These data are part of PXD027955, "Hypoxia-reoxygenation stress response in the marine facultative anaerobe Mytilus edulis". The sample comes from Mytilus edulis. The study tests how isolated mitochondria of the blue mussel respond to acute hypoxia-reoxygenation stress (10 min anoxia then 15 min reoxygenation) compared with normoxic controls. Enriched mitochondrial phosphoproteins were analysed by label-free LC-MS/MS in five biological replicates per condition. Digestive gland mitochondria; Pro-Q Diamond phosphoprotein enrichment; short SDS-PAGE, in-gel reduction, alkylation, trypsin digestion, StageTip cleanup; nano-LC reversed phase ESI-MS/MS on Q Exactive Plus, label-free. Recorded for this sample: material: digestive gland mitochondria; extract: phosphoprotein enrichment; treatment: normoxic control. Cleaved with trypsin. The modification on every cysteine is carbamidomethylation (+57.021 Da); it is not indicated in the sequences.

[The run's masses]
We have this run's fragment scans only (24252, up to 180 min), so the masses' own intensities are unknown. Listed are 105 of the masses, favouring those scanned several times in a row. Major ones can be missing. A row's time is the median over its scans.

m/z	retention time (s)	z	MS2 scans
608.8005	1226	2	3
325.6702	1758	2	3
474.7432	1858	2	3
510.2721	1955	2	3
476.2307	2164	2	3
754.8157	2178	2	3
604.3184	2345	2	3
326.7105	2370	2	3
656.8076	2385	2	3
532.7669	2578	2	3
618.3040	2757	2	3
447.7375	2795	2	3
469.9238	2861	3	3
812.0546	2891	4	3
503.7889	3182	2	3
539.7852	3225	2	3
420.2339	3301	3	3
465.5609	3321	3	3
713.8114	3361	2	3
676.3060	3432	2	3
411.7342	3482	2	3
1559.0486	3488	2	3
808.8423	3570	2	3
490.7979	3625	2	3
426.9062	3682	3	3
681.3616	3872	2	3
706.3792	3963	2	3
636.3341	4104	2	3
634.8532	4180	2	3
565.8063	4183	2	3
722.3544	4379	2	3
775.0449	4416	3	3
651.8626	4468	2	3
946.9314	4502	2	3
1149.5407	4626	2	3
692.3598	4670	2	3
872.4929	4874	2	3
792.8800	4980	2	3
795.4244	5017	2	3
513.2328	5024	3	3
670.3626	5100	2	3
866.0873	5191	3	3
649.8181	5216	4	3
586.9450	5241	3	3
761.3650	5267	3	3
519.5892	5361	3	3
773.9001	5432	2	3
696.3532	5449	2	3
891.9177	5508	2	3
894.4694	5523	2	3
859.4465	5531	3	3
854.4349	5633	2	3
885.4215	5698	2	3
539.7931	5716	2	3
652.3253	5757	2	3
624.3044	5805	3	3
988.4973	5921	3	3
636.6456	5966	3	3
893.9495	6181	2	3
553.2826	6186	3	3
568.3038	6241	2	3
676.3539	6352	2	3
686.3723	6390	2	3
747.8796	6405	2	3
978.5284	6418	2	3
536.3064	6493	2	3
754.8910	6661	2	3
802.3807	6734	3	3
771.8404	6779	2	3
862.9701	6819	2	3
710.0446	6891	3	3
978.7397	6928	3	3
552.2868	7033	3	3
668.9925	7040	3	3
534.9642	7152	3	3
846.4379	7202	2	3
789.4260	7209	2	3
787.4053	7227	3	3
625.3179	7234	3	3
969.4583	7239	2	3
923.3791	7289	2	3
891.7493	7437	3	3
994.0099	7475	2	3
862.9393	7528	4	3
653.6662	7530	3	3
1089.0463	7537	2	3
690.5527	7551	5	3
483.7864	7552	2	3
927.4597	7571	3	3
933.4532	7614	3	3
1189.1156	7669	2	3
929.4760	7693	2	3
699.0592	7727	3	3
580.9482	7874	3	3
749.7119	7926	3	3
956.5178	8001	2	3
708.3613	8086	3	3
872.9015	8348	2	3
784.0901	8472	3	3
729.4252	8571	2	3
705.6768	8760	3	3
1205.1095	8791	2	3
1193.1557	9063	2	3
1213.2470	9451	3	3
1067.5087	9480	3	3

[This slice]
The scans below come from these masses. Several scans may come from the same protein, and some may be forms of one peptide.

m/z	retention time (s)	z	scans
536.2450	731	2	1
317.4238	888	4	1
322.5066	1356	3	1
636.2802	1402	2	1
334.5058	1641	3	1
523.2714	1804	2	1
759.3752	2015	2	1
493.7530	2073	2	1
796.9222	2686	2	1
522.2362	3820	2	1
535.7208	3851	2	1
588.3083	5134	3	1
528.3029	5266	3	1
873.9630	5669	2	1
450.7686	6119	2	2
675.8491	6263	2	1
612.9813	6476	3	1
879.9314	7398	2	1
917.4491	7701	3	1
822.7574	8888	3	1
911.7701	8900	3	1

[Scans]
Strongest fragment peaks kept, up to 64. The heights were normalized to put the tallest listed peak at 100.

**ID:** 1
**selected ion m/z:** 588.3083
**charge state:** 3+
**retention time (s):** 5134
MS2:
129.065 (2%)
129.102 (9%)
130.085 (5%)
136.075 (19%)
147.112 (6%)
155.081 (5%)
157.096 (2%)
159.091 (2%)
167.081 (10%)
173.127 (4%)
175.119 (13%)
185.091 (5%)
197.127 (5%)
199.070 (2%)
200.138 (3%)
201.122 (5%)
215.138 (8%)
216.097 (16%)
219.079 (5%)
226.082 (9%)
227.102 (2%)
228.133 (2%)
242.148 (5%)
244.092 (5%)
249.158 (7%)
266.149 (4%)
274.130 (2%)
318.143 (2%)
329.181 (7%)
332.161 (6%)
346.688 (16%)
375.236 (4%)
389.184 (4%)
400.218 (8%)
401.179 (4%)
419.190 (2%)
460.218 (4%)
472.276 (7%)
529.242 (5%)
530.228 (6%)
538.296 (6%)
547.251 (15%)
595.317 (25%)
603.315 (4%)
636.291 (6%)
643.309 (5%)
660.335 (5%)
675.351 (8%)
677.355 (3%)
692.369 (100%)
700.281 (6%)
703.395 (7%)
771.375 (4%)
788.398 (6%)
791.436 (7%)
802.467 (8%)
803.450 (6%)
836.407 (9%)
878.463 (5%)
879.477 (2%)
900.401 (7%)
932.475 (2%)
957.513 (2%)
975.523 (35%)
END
Assignment: TNLAM[+15.9949]LQPSVPGYTVR (prob. 0.99)
Protein: phosphoenolpyruvate carboxykinase (GTP) (MEDL_62370, A0A8S3UYT5)
Ion assignments: 136.075: imm. Y, 155.081: internal PG, 157.096: internal PS-CO, 167.081: internal PS-H2O, 173.127: internal TV-CO, 175.119: y1, 185.091: internal PS, 197.127: internal VP, 199.070: b2-NH3, 200.138: internal NL-CO, 201.122: internal TV, 216.097: b2, 219.079: internal AM[+15.9949], 228.133: internal NL, 242.148: internal LQ, 318.143: internal PGY, 329.181: b3, 332.161: internal LAM[+15.9949], 346.688: y6++, 375.236: y3, 389.184: internal M[+15.9949]LQ, 400.218: b4, 419.190: internal PGYT, 460.218: internal AM[+15.9949]LQ, 529.242: b5-H2O, 530.228: b5-NH3, 538.296: y4, 547.251: b5, 595.317: y5, 643.309: b6-NH3, 660.335: b6, 692.369: y6, 788.398: b7, 791.436: y7, 878.463: y8, 957.513: y9-H2O, 975.523: y9

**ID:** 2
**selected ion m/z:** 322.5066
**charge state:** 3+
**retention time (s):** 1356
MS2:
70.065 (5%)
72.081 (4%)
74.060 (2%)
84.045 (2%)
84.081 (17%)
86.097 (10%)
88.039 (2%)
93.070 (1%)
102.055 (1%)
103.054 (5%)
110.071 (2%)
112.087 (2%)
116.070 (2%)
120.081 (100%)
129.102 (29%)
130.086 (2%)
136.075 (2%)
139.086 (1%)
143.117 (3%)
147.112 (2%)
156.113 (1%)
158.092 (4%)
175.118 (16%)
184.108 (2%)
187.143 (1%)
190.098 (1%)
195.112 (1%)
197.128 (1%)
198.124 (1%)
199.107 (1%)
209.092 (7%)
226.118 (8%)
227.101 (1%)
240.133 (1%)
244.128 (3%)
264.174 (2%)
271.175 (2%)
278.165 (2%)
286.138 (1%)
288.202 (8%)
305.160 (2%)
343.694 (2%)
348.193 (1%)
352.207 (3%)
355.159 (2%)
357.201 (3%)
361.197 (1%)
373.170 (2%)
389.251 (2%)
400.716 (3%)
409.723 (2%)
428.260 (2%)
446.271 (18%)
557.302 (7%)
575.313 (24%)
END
Assignment: FDKEGTLR (prob. 0.99)
Protein: phosphoenolpyruvate carboxykinase (GTP) (MEDL_62370, A0A8S3UYT5)
Ion assignments: 74.060: imm. T, 84.045: imm. E-H2O, 84.081: imm. K-NH3, 86.097: imm. L/I, 88.039: imm. D, 102.055: imm. E, 112.087: imm. R-NH3, 120.081: imm. F, 158.092: y1-NH3, 175.118: y1, 244.128: internal DK, 271.175: y2-NH3, 288.202: y2, 343.694: y6-NH3++, 352.207: y6++, 355.159: internal DKE-H2O, 373.170: internal DKE, 389.251: y3, 400.716: y7-H2O++, 409.723: y7++, 428.260: y4-H2O, 446.271: y4, 557.302: y5-H2O, 575.313: y5

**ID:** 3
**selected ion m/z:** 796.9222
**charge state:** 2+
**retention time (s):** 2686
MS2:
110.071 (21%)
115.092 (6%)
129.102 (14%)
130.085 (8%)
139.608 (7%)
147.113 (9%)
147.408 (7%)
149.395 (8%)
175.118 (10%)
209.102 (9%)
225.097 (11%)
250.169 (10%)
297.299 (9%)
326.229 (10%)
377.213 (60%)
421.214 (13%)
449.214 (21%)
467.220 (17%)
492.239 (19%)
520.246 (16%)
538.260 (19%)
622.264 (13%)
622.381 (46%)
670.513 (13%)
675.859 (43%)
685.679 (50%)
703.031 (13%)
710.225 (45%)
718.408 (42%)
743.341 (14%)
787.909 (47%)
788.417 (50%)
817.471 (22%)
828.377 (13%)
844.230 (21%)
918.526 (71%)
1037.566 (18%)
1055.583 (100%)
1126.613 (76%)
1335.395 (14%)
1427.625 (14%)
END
Assignment: EISHAHTVLIDTTR (prob. 0.99)
Protein: DNAJC5 (MEDL_24286, A0A8S3RV80)
Ion assignments: 110.071: imm. H, 175.118: y1, 209.102: internal HA, 225.097: internal SH, 377.213: y3, 449.214: b4-H2O, 467.220: b4, 492.239: y4, 520.246: b5-H2O, 538.260: b5, 675.859: y12++, 718.408: y6, 787.909: parent-H2O++, 788.417: parent-NH3++, 817.471: y7, 918.526: y8, 1037.566: y9-H2O, 1055.583: y9, 1126.613: y10

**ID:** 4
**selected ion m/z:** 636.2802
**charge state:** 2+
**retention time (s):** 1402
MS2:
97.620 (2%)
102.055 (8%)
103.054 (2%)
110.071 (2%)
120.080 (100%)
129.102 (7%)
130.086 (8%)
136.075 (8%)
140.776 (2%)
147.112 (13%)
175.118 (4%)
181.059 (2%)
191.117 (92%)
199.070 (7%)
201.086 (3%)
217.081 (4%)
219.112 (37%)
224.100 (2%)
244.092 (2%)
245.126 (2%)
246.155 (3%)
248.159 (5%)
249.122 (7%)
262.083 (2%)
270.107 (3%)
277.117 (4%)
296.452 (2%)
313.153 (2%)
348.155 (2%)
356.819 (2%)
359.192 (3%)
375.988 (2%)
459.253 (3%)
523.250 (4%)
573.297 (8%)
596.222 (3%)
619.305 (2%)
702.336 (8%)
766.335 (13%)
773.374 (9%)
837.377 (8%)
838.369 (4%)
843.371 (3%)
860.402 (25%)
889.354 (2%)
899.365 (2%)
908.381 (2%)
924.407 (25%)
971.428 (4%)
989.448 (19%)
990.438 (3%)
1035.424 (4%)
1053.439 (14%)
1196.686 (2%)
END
Assignment: AFESAENM[+15.9949]QTK (prob. 0.99)
Protein: GST (MEDL_44866, A0A8S3TKR0)
Ion assignments: 102.055: imm. E, 120.080: imm. F, 129.102: y1-H2O, 130.086: y1-NH3, 147.112: y1, 191.117: a2, 199.070: internal ES-H2O, 201.086: internal AE, 217.081: internal ES, 219.112: b2, 244.092: internal EN, 248.159: y2, 249.122: internal FE-CO, 262.083: internal NM[+15.9949], 277.117: internal FE, 348.155: b3, 359.192: y3-NH3, 459.253: y4-CH4SO, 523.250: y4, 573.297: y5-CH4SO, 702.336: y6-CH4SO, 766.335: y6, 773.374: y7-CH4SO, 837.377: y7, 860.402: y8-CH4SO, 924.407: y8, 989.448: y9-CH4SO, 1035.424: y9-H2O, 1053.439: y9

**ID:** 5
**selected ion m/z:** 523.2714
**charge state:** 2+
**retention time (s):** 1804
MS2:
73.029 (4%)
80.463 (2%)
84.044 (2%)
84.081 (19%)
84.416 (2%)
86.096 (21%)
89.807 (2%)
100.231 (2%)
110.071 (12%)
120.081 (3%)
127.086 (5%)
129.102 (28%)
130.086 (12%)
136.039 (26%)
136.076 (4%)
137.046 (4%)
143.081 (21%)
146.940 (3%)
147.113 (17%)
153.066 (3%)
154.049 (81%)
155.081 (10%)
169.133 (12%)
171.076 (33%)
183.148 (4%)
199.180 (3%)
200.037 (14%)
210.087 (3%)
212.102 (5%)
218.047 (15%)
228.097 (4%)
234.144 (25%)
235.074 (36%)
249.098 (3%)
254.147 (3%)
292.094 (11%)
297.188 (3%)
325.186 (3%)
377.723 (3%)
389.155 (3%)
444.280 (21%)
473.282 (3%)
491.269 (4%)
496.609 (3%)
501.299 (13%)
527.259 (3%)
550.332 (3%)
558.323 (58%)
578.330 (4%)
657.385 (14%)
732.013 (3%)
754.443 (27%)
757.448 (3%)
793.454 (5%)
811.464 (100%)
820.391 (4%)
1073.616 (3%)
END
Assignment: SM[+15.9949]GPVGGPISK (prob. 0.99)
Protein: phosphoenolpyruvate carboxykinase (GTP) (MEDL_62370, A0A8S3UYT5)
Ion assignments: 84.081: imm. K-NH3, 86.096: imm. L/I, 127.086: internal GP-CO, 129.102: y1-H2O, 130.086: y1-NH3, 147.113: y1, 155.081: internal GP, 171.076: b2-CH4SO, 212.102: internal GGP, 228.097: b3-CH4SO, 234.144: y2, 235.074: b2, 254.147: internal GPV, 292.094: b3, 325.186: internal GGPI, 377.723: y8++, 389.155: b4, 444.280: y4, 491.269: parent-CH4SO++, 501.299: y5, 558.323: y6, 657.385: y7, 754.443: y8, 793.454: y9-H2O, 811.464: y9

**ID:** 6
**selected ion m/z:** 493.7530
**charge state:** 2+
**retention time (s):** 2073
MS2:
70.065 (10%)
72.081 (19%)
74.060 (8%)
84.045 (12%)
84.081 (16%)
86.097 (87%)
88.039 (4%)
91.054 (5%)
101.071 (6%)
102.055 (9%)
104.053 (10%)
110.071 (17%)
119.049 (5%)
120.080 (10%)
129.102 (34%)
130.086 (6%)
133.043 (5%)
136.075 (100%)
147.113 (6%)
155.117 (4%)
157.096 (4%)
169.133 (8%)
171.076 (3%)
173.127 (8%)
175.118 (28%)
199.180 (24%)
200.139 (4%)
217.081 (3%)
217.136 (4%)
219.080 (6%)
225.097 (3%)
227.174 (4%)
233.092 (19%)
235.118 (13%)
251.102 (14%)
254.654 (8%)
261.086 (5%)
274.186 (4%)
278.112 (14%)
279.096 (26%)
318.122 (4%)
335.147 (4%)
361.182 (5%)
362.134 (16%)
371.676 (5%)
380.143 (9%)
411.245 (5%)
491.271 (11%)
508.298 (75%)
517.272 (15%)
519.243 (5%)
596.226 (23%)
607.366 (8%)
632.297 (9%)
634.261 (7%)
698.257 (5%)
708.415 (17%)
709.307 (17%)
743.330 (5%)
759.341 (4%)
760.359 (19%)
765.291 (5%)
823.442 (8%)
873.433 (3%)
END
Assignment: YDTVPHVR (prob. 0.90)
Protein: phosphoenolpyruvate carboxykinase (GTP) (MEDL_62370, A0A8S3UYT5)
Ion assignments: 70.065: imm. P, 72.081: imm. V, 74.060: imm. T, 88.039: imm. D, 110.071: imm. H, 136.075: imm. Y, 175.118: y1, 217.081: internal DT, 235.118: internal PH, 251.102: a2, 254.654: y4++, 261.086: b2-H2O, 274.186: y2, 279.096: b2, 362.134: b3-H2O, 380.143: b3, 411.245: y3, 491.271: y4-NH3, 508.298: y4, 607.366: y5, 708.415: y6, 823.442: y7
Looks chimeric with: IIQDGVADR [z=2] - 227.174: b2, 361.182: y3, 517.272: y5, 632.297: y6, 760.359: y7

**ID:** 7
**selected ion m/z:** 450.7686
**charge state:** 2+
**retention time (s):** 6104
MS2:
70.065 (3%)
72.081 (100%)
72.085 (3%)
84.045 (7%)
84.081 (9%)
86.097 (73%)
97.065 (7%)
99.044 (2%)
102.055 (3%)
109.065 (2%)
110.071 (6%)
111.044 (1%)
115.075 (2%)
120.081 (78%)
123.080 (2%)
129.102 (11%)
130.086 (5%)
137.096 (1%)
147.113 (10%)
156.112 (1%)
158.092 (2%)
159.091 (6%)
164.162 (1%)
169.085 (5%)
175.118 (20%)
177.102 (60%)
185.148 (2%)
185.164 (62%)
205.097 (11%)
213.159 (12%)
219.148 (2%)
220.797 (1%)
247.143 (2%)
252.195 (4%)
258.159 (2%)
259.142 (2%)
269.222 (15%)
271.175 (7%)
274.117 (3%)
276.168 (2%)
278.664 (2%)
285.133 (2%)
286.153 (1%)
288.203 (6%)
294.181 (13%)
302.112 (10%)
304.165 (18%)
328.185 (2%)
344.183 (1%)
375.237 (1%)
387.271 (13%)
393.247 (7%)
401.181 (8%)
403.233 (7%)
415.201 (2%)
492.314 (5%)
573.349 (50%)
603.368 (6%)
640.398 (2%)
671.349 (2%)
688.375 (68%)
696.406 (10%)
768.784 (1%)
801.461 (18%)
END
Assignment: VLDWVLR (prob. 0.99)
Protein: phosphoenolpyruvate carboxykinase (GTP) (MEDL_62370, A0A8S3UYT5)
Ion assignments: 72.081: imm. V, 86.097: imm. L/I, 158.092: y1-NH3, 159.091: imm. W, 175.118: y1, 185.164: a2, 213.159: b2, 258.159: internal WV-CO, 271.175: y2-NH3, 274.117: internal DW-CO, 278.664: y4-NH3++, 286.153: internal WV, 288.203: y2, 302.112: internal DW, 328.185: b3, 387.271: y3, 401.181: internal DWV, 573.349: y4, 671.349: y5-NH3, 688.375: y5, 801.461: y6

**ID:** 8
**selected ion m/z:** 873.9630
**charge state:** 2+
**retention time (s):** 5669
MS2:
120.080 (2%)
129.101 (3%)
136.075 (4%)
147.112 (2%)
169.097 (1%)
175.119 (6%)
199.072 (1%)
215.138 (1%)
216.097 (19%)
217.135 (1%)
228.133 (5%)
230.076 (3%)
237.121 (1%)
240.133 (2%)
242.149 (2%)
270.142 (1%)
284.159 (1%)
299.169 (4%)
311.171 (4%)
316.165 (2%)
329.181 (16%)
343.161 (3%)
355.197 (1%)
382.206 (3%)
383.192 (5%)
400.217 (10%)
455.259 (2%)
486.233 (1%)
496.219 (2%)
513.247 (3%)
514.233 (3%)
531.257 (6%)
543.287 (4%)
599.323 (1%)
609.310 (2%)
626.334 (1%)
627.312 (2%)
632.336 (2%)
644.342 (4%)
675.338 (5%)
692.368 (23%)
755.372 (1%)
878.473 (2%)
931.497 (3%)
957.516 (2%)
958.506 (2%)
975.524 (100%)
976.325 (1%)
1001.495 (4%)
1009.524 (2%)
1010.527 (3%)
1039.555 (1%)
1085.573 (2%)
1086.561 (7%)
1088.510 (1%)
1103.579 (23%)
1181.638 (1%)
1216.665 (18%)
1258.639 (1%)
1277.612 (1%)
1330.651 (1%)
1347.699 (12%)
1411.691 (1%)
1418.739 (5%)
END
Relative to scan 1, the neutral mass is about 15.99 Da lighter. Recurring here: that scan's b2, b3, b4, y1, y6, y8 and y9. Shifted by that mass: scan 1's b5 to 531.257, b6 to 644.342.
Assignment: TNLAMLQPSVPGYTVR (prob. 0.99)
Protein: phosphoenolpyruvate carboxykinase (GTP) (MEDL_62370, A0A8S3UYT5)
Ion assignments: 136.075: imm. Y, 175.119: y1, 199.072: b2-NH3, 216.097: b2, 228.133: internal NL, 242.149: internal LQ, 284.159: internal PSV, 299.169: internal NLA, 311.171: b3-H2O, 316.165: internal LAM, 329.181: b3, 382.206: b4-H2O, 383.192: b4-NH3, 400.217: b4, 513.247: b5-H2O, 514.233: b5-NH3, 531.257: b5, 543.287: y10-H2O++, 626.334: b6-H2O, 627.312: b6-NH3, 644.342: b6, 675.338: y6-NH3, 692.368: y6, 755.372: b7-NH3, 878.473: y8, 957.516: y9-H2O, 975.524: y9, 1085.573: y10-H2O, 1086.561: y10-NH3, 1103.579: y10, 1216.665: y11, 1347.699: y12, 1418.739: y13

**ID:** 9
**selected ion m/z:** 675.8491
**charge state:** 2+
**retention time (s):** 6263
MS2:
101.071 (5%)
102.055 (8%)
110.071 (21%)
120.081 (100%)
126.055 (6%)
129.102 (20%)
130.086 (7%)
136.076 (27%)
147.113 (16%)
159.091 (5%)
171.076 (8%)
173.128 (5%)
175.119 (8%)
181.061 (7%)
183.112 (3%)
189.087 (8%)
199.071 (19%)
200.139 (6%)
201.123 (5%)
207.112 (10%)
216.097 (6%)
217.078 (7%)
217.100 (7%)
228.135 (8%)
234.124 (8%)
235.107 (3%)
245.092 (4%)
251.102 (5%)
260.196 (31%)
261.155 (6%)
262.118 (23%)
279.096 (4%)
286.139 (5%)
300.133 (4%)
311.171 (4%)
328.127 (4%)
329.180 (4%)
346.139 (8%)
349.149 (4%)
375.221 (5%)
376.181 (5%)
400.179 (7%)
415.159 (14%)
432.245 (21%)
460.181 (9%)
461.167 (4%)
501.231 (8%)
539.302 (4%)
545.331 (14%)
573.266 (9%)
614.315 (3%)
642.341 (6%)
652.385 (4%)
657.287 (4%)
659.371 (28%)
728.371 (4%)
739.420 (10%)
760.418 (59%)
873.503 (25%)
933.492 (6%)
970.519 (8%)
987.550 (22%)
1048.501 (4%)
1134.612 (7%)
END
Assignment: ESFNLTNLGDLK (prob. 0.99)
Protein: phosphoenolpyruvate carboxykinase (GTP) (MEDL_62370, A0A8S3UYT5)
Ion assignments: 102.055: a1, 120.081: imm. F, 129.102: y1-H2O, 130.086: y1-NH3, 147.113: y1, 189.087: a2, 199.071: b2-H2O, 200.139: internal NL-CO, 207.112: internal SF-CO, 216.097: internal TN, 217.078: b2, 228.135: internal NL, 234.124: internal FN-CO, 235.107: internal SF, 260.196: y2, 262.118: internal FN, 286.139: internal LGD, 311.171: internal NLT-H2O, 329.180: internal NLT, 346.139: b3-H2O, 349.149: internal SFN, 375.221: y3, 432.245: y4, 460.181: b4-H2O, 461.167: b4-NH3, 545.331: y5, 573.266: b5-H2O, 642.341: y6-NH3, 659.371: y6, 760.418: y7, 873.503: y8, 970.519: y9-NH3, 987.550: y9, 1134.612: y10

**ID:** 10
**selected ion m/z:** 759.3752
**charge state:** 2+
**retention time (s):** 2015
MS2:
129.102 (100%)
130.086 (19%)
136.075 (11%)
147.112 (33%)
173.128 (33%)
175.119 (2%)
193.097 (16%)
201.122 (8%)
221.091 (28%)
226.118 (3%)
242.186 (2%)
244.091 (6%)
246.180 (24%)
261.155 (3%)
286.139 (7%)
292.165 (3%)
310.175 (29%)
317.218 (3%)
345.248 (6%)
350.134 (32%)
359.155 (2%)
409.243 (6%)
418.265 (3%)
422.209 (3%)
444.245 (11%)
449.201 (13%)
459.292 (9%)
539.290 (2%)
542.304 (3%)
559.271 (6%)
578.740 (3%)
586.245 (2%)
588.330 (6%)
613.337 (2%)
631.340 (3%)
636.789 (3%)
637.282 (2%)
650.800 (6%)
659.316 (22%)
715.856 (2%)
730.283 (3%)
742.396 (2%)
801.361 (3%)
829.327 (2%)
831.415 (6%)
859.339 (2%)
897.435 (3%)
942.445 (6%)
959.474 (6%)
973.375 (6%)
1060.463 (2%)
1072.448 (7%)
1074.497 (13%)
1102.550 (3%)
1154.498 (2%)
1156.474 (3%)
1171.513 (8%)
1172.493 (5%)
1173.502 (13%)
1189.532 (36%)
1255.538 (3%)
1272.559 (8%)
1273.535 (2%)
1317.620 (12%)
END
Assignment: SLKDDQNEENVVK (prob. 0.99)
Protein: Receptor protein-tyrosine kinase (MEDL_34461, A0A8S3SJU0)
Ion assignments: 129.102: y1-H2O, 130.086: y1-NH3, 147.112: y1, 173.128: a2, 201.122: b2, 242.186: internal LK, 244.091: internal DQ, 246.180: y2, 345.248: y3, 359.155: internal KDD, 444.245: b4, 459.292: y4, 559.271: b5, 578.740: b10-NH3++, 588.330: y5, 636.789: b11++, 650.800: y11-NH3++, 659.316: y11++, 715.856: y12++, 801.361: b7, 831.415: y7, 942.445: y8-NH3, 959.474: y8, 1074.497: y9, 1156.474: b10-NH3, 1171.513: y10-H2O, 1172.493: y10-NH3, 1173.502: b10, 1189.532: y10, 1255.538: b11-NH3, 1272.559: b11, 1317.620: y11

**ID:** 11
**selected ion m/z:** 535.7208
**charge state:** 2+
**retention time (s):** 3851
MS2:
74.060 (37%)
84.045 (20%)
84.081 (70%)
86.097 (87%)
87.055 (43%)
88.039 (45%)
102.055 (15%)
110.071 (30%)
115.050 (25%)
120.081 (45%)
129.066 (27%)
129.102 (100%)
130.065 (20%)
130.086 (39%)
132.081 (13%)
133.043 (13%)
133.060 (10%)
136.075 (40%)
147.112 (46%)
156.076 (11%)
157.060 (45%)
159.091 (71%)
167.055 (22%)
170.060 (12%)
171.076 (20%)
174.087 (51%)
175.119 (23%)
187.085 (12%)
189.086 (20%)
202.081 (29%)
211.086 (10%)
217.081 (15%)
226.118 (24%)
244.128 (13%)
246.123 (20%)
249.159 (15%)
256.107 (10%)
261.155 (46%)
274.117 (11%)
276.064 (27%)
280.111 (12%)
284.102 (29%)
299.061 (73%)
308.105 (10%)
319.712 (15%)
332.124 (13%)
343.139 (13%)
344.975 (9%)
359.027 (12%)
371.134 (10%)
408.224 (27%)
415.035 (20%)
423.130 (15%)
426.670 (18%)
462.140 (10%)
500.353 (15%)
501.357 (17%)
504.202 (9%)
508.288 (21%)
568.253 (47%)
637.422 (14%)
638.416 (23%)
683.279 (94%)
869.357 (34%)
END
Assignment: NSWDCFNK (prob. 0.99)
Protein: SLC25A12_13 (MEDL_17597, A0A8S3R2V2)
Ion assignments: 84.081: imm. K-NH3, 87.055: a1, 88.039: imm. D, 120.081: imm. F, 129.102: y1-H2O, 130.086: y1-NH3, 133.043: imm. C(cam), 147.112: y1, 159.091: imm. W, 174.087: a2, 202.081: b2, 244.128: y2-NH3, 261.155: y2, 371.134: b3-NH3, 408.224: y3, 423.130: internal DCF, 426.670: y6-NH3++, 462.140: internal WDC, 568.253: y4, 683.279: y5, 869.357: y6

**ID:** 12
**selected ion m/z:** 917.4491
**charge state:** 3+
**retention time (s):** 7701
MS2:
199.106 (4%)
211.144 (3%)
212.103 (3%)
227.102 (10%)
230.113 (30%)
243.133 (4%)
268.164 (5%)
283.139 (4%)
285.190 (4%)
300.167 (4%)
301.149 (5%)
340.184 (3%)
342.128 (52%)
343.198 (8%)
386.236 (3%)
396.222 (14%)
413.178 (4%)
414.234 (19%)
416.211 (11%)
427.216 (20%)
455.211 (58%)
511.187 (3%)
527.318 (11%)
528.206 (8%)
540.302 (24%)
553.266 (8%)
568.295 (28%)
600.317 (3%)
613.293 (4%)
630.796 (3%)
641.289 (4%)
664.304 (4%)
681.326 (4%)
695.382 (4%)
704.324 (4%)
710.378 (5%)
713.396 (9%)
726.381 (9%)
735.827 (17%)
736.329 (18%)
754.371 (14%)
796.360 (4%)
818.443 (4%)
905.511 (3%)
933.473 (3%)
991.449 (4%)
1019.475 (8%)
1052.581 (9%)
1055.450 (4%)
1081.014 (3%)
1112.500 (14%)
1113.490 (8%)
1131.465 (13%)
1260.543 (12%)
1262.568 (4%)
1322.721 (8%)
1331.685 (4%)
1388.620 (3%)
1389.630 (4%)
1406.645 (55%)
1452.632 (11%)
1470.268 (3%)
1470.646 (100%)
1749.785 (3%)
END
Assignment: LATQIWPEDLIPLETSM[+15.9949]DQHGPDK (prob. 0.90)
Protein: POLG (MEDL_34641, A0A8S3SLJ1)
Ion assignments: 268.164: b3-H2O, 283.139: internal ATQ-H2O, 301.149: internal ATQ, 340.184: internal PLE, 342.128: internal PED, 343.198: internal TQI, 386.236: a4, 396.222: b4-H2O, 413.178: internal WPE, 414.234: b4, 416.211: y4, 455.211: internal PEDL, 527.318: b5, 528.206: internal WPED, 553.266: y5, 568.295: internal PEDLI, 664.304: y6-NH3, 681.326: y6, 695.382: b6-H2O, 713.396: b6, 735.827: y13++, 736.329: y13++ isotope, 796.360: y7, 1019.475: y18++, 1112.500: y19++, 1131.465: y10, 1406.645: y13-CH4SO, 1452.632: y13-H2O, 1470.646: y13

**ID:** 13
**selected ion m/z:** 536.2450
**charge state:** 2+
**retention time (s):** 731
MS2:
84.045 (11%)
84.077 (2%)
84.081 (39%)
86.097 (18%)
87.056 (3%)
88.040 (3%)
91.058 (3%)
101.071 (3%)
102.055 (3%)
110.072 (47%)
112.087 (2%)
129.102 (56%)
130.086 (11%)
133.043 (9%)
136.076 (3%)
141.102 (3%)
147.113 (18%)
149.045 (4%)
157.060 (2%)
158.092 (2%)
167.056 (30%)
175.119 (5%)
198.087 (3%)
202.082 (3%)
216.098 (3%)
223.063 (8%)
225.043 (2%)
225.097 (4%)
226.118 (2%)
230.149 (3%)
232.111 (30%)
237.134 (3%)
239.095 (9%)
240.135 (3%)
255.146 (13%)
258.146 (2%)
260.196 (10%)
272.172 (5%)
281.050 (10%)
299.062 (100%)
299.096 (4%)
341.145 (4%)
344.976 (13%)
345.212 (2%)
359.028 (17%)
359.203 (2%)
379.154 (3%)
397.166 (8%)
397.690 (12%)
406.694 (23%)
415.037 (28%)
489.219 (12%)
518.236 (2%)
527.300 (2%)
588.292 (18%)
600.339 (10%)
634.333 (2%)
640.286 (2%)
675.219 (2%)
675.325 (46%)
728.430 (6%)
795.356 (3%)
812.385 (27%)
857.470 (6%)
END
Assignment: CVHSVGCPR (prob. 0.99)
Protein: a variant or close relative of phosphoenolpyruvate carboxykinase (GTP) (MEDL_62370, A0A8S3UYT5)
Ion assignments: 110.072: imm. H, 112.087: imm. R-NH3, 133.043: a1, 158.092: y1-NH3, 175.119: y1, 232.111: a2, 255.146: y2-NH3, 272.172: y2, 379.154: b3-H2O, 397.166: b3, 397.690: y7-H2O++, 406.694: y7++, 489.219: y4, 588.292: y5, 640.286: b6, 675.325: y6, 795.356: y7-NH3, 812.385: y7

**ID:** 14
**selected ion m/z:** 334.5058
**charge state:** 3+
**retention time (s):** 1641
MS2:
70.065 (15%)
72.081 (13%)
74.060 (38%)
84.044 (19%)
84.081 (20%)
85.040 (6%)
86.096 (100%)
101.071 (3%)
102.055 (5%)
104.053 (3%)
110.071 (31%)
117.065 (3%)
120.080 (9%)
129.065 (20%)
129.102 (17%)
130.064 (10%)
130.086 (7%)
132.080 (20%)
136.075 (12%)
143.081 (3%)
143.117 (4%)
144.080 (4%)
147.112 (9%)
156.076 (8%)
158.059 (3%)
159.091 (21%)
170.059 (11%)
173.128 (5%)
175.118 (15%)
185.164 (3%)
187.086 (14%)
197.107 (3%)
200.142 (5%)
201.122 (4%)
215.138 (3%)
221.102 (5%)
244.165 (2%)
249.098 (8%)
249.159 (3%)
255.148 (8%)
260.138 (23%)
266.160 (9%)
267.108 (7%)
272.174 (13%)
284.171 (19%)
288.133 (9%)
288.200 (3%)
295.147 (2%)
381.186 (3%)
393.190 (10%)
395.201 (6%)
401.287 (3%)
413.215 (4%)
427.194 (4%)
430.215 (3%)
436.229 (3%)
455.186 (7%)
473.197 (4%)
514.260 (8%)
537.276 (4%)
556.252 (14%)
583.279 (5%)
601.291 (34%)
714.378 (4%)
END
Assignment: TWISTEHK (prob. 0.99)
Protein: phosphoenolpyruvate carboxykinase (GTP) (MEDL_62370, A0A8S3UYT5)
Ion assignments: 74.060: y1++, 84.044: imm. E-H2O, 84.081: imm. K-NH3, 86.096: imm. L/I, 102.055: imm. E, 110.071: imm. H, 129.102: y1-H2O, 130.086: y1-NH3, 147.112: y1, 159.091: imm. W, 173.128: internal IS-CO, 201.122: internal IS, 249.098: internal EH-H2O, 260.138: a2, 266.160: y2-H2O, 267.108: internal EH, 284.171: y2, 288.133: b2, 395.201: y3-H2O, 413.215: y3, 455.186: internal STEH, 514.260: y4, 583.279: y5-H2O, 601.291: y5, 714.378: y6

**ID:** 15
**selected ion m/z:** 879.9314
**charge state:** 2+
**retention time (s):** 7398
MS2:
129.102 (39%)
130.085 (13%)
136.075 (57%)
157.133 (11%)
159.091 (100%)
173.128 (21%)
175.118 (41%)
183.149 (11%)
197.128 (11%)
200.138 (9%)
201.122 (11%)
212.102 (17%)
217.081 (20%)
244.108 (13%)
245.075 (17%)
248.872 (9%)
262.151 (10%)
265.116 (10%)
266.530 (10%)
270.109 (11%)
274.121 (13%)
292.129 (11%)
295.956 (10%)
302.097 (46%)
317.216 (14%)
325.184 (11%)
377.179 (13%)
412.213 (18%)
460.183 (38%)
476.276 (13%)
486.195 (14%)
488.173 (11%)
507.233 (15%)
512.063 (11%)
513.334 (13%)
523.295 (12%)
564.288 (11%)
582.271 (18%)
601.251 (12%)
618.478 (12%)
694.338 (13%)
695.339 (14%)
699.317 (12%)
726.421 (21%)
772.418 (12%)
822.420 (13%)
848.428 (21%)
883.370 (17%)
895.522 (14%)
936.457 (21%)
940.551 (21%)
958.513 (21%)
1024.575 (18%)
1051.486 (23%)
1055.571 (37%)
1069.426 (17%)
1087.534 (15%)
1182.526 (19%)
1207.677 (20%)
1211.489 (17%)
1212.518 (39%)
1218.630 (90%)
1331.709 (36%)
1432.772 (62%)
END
Assignment: DEGWLAEHMLIM[+15.9949]GLK (prob. 0.98)
Protein: phosphoenolpyruvate carboxykinase (GTP) (MEDL_62370, A0A8S3UYT5)
Ion assignments: 129.102: y1-H2O, 130.085: y1-NH3, 159.091: imm. W, 217.081: a2, 245.075: b2, 302.097: b3, 317.216: y3, 488.173: b4, 513.334: y5-CH4SO, 601.251: b5, 822.420: y14++, 958.513: y8, 1069.426: b9, 1087.534: y9, 1182.526: b10, 1207.677: y11-CH4SO

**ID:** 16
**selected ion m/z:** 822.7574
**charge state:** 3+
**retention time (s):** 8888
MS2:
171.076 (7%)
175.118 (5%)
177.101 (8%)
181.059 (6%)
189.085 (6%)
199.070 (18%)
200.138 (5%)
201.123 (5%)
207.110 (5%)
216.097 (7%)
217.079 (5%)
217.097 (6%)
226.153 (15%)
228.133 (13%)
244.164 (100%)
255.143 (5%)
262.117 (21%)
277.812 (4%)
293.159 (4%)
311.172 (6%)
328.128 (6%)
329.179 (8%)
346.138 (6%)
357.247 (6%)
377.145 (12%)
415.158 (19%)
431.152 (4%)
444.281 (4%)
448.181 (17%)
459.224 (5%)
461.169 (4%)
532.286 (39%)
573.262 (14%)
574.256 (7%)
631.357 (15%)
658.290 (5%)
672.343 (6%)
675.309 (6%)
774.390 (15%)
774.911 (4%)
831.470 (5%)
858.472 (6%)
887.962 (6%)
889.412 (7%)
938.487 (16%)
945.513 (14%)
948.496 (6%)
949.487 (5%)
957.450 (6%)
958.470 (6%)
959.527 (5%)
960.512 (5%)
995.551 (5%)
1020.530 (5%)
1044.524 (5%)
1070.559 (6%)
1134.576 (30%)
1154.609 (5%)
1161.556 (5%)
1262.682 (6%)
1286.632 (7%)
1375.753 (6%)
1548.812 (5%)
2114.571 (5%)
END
Relative to scan 9, the neutral mass is about 1115.57 Da heavier. The peaks in common include that scan's b2. Moved by the same mass: that scan's y1 to 1262.682 (y10 here), y2 to 1375.753 (y11 here).
Assignment: ESFNLTNLGDLKWDELFSIPK (prob. 0.99)
Protein: phosphoenolpyruvate carboxykinase (GTP) (MEDL_62370, A0A8S3UYT5)
Ion assignments: 189.085: a2, 199.070: b2-H2O, 200.138: internal NL-CO, 201.123: internal SI, 216.097: internal TN, 217.079: b2, 226.153: y2-H2O, 228.133: internal NL, 244.164: y2, 262.117: internal FN, 329.179: internal NLT, 346.138: b3-H2O, 357.247: y3, 431.152: internal WDE, 444.281: y4, 461.169: b4-NH3, 573.262: b5-H2O, 887.962: y15++, 938.487: y16++, 948.496: y8, 1134.576: y9, 1262.682: y10, 1375.753: y11

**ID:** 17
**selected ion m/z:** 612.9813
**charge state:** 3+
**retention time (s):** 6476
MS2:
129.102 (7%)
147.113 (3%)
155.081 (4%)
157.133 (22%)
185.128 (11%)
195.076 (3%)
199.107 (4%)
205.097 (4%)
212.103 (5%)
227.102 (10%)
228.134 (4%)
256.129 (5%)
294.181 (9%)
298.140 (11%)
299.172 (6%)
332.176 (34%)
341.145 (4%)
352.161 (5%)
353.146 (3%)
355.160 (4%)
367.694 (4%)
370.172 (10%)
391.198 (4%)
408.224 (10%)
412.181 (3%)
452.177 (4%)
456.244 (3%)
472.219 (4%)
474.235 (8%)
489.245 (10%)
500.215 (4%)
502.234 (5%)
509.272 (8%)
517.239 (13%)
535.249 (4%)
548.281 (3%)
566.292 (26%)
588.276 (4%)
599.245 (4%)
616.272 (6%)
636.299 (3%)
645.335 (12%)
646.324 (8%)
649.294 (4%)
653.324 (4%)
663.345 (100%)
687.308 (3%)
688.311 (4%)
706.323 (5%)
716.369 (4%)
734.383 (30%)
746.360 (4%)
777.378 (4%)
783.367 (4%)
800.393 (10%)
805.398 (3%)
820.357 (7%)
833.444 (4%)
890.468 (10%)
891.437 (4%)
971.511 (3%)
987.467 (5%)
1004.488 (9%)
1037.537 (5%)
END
Assignment: AINPEAGFFGVAPGTNFK (prob. 0.99)
Protein: phosphoenolpyruvate carboxykinase (GTP) (MEDL_62370, A0A8S3UYT5)
Ion assignments: 129.102: y1-H2O, 147.113: y1, 155.081: internal PG, 157.133: a2, 185.128: b2, 199.107: internal PE-CO, 205.097: internal GF, 212.103: internal NP, 227.102: internal PE, 228.134: internal IN, 256.129: internal PGT, 294.181: y2, 298.140: internal PEA, 299.172: b3, 332.176: y6++, 341.145: internal NPE, 355.160: internal PEAG, 367.694: y7++, 370.172: internal PGTN, 391.198: y3-NH3, 408.224: y3, 412.181: internal NPEA, 509.272: y4, 517.239: internal PGTNF, 548.281: y5-H2O, 566.292: y5, 636.299: b7-NH3, 645.335: y6-H2O, 646.324: y6-NH3, 649.294: internal PEAGFF, 653.324: b7, 663.345: y6, 716.369: y7-H2O, 734.383: y7, 783.367: b8-NH3, 800.393: b8, 833.444: y8, 890.468: y9, 1004.488: b10, 1037.537: y10

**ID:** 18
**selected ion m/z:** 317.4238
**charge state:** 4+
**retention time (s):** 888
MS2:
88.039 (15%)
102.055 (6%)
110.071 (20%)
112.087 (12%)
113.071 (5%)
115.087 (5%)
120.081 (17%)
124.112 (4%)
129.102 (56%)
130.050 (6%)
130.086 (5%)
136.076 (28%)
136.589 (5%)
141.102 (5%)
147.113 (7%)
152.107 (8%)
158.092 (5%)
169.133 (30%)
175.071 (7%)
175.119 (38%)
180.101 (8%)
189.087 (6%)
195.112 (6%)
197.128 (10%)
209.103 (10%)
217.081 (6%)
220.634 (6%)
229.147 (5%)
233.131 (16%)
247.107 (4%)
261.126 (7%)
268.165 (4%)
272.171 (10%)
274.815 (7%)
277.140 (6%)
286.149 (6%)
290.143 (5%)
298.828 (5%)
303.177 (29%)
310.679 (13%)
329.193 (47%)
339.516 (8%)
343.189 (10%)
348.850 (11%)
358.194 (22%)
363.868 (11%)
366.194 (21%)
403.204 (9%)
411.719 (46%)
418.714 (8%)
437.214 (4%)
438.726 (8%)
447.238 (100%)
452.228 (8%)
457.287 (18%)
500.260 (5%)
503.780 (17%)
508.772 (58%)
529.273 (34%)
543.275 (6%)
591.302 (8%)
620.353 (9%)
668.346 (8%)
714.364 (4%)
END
Assignment: IM[+15.9949]IAHRPEQR (prob. 0.99)
Protein: a variant or close relative of phosphoenolpyruvate carboxykinase (GTP) (MEDL_62370, A0A8S3UYT5)
Ion assignments: 102.055: imm. E, 110.071: imm. H, 112.087: imm. R-NH3, 158.092: y1-NH3, 175.119: y1, 197.128: b2-CH4SO, 233.131: a2, 261.126: b2, 274.815: y6+++, 286.149: y2-NH3, 303.177: y2, 343.189: y5++, 403.204: y6-NH3++, 411.719: y6++, 438.726: y7-NH3++, 447.238: y7++, 503.780: y8++, 529.273: y4, 668.346: y5-NH3

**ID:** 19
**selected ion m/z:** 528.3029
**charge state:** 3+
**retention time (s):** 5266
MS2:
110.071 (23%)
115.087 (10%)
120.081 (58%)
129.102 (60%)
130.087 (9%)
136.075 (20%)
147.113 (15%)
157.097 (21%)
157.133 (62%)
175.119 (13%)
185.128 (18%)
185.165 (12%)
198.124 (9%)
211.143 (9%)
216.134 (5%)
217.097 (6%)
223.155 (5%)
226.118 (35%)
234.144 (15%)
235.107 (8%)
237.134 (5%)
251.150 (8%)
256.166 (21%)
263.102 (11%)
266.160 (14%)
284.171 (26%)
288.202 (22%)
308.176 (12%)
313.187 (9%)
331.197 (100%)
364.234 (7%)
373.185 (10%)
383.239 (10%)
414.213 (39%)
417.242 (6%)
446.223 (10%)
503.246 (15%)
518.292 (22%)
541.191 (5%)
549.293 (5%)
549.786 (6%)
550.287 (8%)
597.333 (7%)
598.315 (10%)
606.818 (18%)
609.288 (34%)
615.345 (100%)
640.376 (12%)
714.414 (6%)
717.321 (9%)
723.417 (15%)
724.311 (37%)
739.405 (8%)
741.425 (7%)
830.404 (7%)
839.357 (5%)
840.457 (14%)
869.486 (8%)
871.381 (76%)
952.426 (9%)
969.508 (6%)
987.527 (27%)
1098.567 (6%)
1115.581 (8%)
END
Assignment: YLHILTQVPTELR (prob. 0.99)
Protein: Fibrinogen C-terminal domain-containing protein (MEDL_9847, A0A8S3QI58)
Ion assignments: 110.071: imm. H, 136.075: imm. Y, 175.119: y1, 288.202: y2, 308.176: y5++, 364.234: internal LHI, 414.213: b3, 417.242: y3, 518.292: y4, 597.333: y5-H2O, 598.315: y5-NH3, 615.345: y5, 640.376: b5, 714.414: y6, 723.417: b6-H2O, 741.425: b6, 869.486: b7

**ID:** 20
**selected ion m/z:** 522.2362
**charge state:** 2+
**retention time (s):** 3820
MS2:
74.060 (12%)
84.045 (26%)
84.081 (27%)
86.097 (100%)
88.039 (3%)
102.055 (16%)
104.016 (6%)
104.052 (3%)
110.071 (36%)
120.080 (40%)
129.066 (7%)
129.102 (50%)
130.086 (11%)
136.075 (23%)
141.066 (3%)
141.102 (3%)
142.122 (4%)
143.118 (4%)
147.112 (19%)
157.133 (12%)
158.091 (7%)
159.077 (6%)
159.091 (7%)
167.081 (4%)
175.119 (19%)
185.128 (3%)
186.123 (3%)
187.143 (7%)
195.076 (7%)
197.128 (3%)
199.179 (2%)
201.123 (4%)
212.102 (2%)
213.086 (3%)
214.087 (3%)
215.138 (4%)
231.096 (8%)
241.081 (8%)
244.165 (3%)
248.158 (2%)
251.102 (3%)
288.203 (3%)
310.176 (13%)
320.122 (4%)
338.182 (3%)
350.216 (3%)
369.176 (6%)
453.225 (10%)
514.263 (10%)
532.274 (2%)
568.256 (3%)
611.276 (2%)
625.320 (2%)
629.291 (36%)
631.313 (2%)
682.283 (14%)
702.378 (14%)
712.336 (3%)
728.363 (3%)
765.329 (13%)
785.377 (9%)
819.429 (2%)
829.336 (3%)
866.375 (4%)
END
Assignment: LTM[+15.9949]NDFMR (prob. 0.40)
Protein: SLC25A12_13 (MEDL_17597, A0A8S3R2V2), if the peptide is right
Ion assignments: 74.060: imm. T, 86.097: imm. L/I, 88.039: imm. D, 104.052: imm. M, 120.080: imm. F, 158.091: y1-NH3, 175.119: y1, 187.143: a2, 197.128: b2-H2O, 215.138: b2, 453.225: y3, 568.256: y4, 765.329: y6-CH4SO, 829.336: y6

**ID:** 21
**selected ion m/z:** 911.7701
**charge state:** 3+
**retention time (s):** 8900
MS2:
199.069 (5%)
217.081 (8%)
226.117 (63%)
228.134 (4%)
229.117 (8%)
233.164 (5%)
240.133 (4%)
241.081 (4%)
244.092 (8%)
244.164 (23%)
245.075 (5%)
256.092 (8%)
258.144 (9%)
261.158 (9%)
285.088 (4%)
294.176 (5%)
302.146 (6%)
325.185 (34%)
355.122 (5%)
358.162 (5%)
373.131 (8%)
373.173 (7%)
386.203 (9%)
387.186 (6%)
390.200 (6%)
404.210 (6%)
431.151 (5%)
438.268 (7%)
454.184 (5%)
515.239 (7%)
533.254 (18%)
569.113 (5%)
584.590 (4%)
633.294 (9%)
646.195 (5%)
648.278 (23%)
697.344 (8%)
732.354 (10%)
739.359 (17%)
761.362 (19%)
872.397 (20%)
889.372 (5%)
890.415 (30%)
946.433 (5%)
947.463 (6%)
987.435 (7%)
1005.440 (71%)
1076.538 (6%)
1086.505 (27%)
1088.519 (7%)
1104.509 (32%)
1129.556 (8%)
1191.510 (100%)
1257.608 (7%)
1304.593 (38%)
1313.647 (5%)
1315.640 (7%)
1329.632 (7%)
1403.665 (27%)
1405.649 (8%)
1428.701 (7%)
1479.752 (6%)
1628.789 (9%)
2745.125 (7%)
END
Assignment: FLEDQVGTDVPQVIWDELDEQEK picked at isotope +1 (prob. 0.99)
Protein: phosphoenolpyruvate carboxykinase (GTP) (MEDL_62370, A0A8S3UYT5)
Ion assignments: 199.069: internal TD-H2O, 217.081: internal TD, 226.117: internal PQ, 228.134: internal QV, 229.117: internal LD, 233.164: a2, 244.092: internal DQ, 245.075: internal ED, 258.144: y2-H2O, 261.158: b2, 325.185: internal VPQ, 355.122: internal EDQ-H2O, 373.131: internal EDQ, 373.173: internal VGTD, 386.203: y3-H2O, 387.186: y3-NH3, 390.200: b3, 404.210: y3, 431.151: internal WDE, 438.268: internal PQVI, 515.239: y4-H2O, 533.254: y4, 633.294: b5, 648.278: y5, 732.354: b6, 761.362: y6, 872.397: y7-H2O, 890.415: b8, 987.435: b9-H2O, 1005.440: b9, 1086.505: b10-H2O, 1104.509: b10, 1191.510: y9, 1304.593: y10, 1329.632: b12, 1403.665: y11, 1428.701: b13, 1628.789: y13

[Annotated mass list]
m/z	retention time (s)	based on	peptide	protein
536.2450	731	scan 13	CVHSVGCPR	a variant or close relative of phosphoenolpyruvate carboxykinase (GTP) (A0A8S3UYT5)
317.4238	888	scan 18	IM[+15.9949]IAHRPEQR	a variant or close relative of phosphoenolpyruvate carboxykinase (GTP) (A0A8S3UYT5)
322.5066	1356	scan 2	FDKEGTLR	phosphoenolpyruvate carboxykinase (GTP) (A0A8S3UYT5)
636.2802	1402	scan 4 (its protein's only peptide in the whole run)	AFESAENM[+15.9949]QTK	GST (A0A8S3TKR0) (rests on one peptide)
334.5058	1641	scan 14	TWISTEHK	phosphoenolpyruvate carboxykinase (GTP) (A0A8S3UYT5)
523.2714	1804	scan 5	SM[+15.9949]GPVGGPISK	phosphoenolpyruvate carboxykinase (GTP) (A0A8S3UYT5)
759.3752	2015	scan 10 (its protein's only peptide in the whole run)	SLKDDQNEENVVK	Receptor protein-tyrosine kinase (A0A8S3SJU0) (rests on one peptide)
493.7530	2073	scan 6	YDTVPHVR	phosphoenolpyruvate carboxykinase (GTP) (A0A8S3UYT5)
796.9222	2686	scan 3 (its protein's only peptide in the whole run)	EISHAHTVLIDTTR	DNAJC5 (A0A8S3RV80) (rests on one peptide)
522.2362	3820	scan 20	LTM[+15.9949]NDFMR (only a guess)	SLC25A12_13 (A0A8S3R2V2), if the peptide is right
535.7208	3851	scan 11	NSWDCFNK	SLC25A12_13 (A0A8S3R2V2)
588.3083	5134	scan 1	TNLAM[+15.9949]LQPSVPGYTVR	phosphoenolpyruvate carboxykinase (GTP) (A0A8S3UYT5)
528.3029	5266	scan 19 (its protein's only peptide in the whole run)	YLHILTQVPTELR	Fibrinogen C-terminal domain-containing protein (A0A8S3QI58) (rests on one peptide)
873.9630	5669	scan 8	TNLAMLQPSVPGYTVR	phosphoenolpyruvate carboxykinase (GTP) (A0A8S3UYT5)
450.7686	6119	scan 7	VLDWVLR	phosphoenolpyruvate carboxykinase (GTP) (A0A8S3UYT5)
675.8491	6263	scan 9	ESFNLTNLGDLK	phosphoenolpyruvate carboxykinase (GTP) (A0A8S3UYT5)
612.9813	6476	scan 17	AINPEAGFFGVAPGTNFK	phosphoenolpyruvate carboxykinase (GTP) (A0A8S3UYT5)
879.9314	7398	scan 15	DEGWLAEHMLIM[+15.9949]GLK	phosphoenolpyruvate carboxykinase (GTP) (A0A8S3UYT5)
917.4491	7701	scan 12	LATQIWPEDLIPLETSM[+15.9949]DQHGPDK	POLG (A0A8S3SLJ1)
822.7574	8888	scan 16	ESFNLTNLGDLKWDELFSIPK	phosphoenolpyruvate carboxykinase (GTP) (A0A8S3UYT5)
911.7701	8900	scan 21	FLEDQVGTDVPQVIWDELDEQEK picked at isotope +1	phosphoenolpyruvate carboxykinase (GTP) (A0A8S3UYT5)

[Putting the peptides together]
- Scans 1, 2, 5, 6, 7, 8, 9, 13, 14, 15, 16, 17, 18 and 21: 13 peptides of phosphoenolpyruvate carboxykinase (GTP) (MEDL_62370, A0A8S3UYT5) or of its close relatives.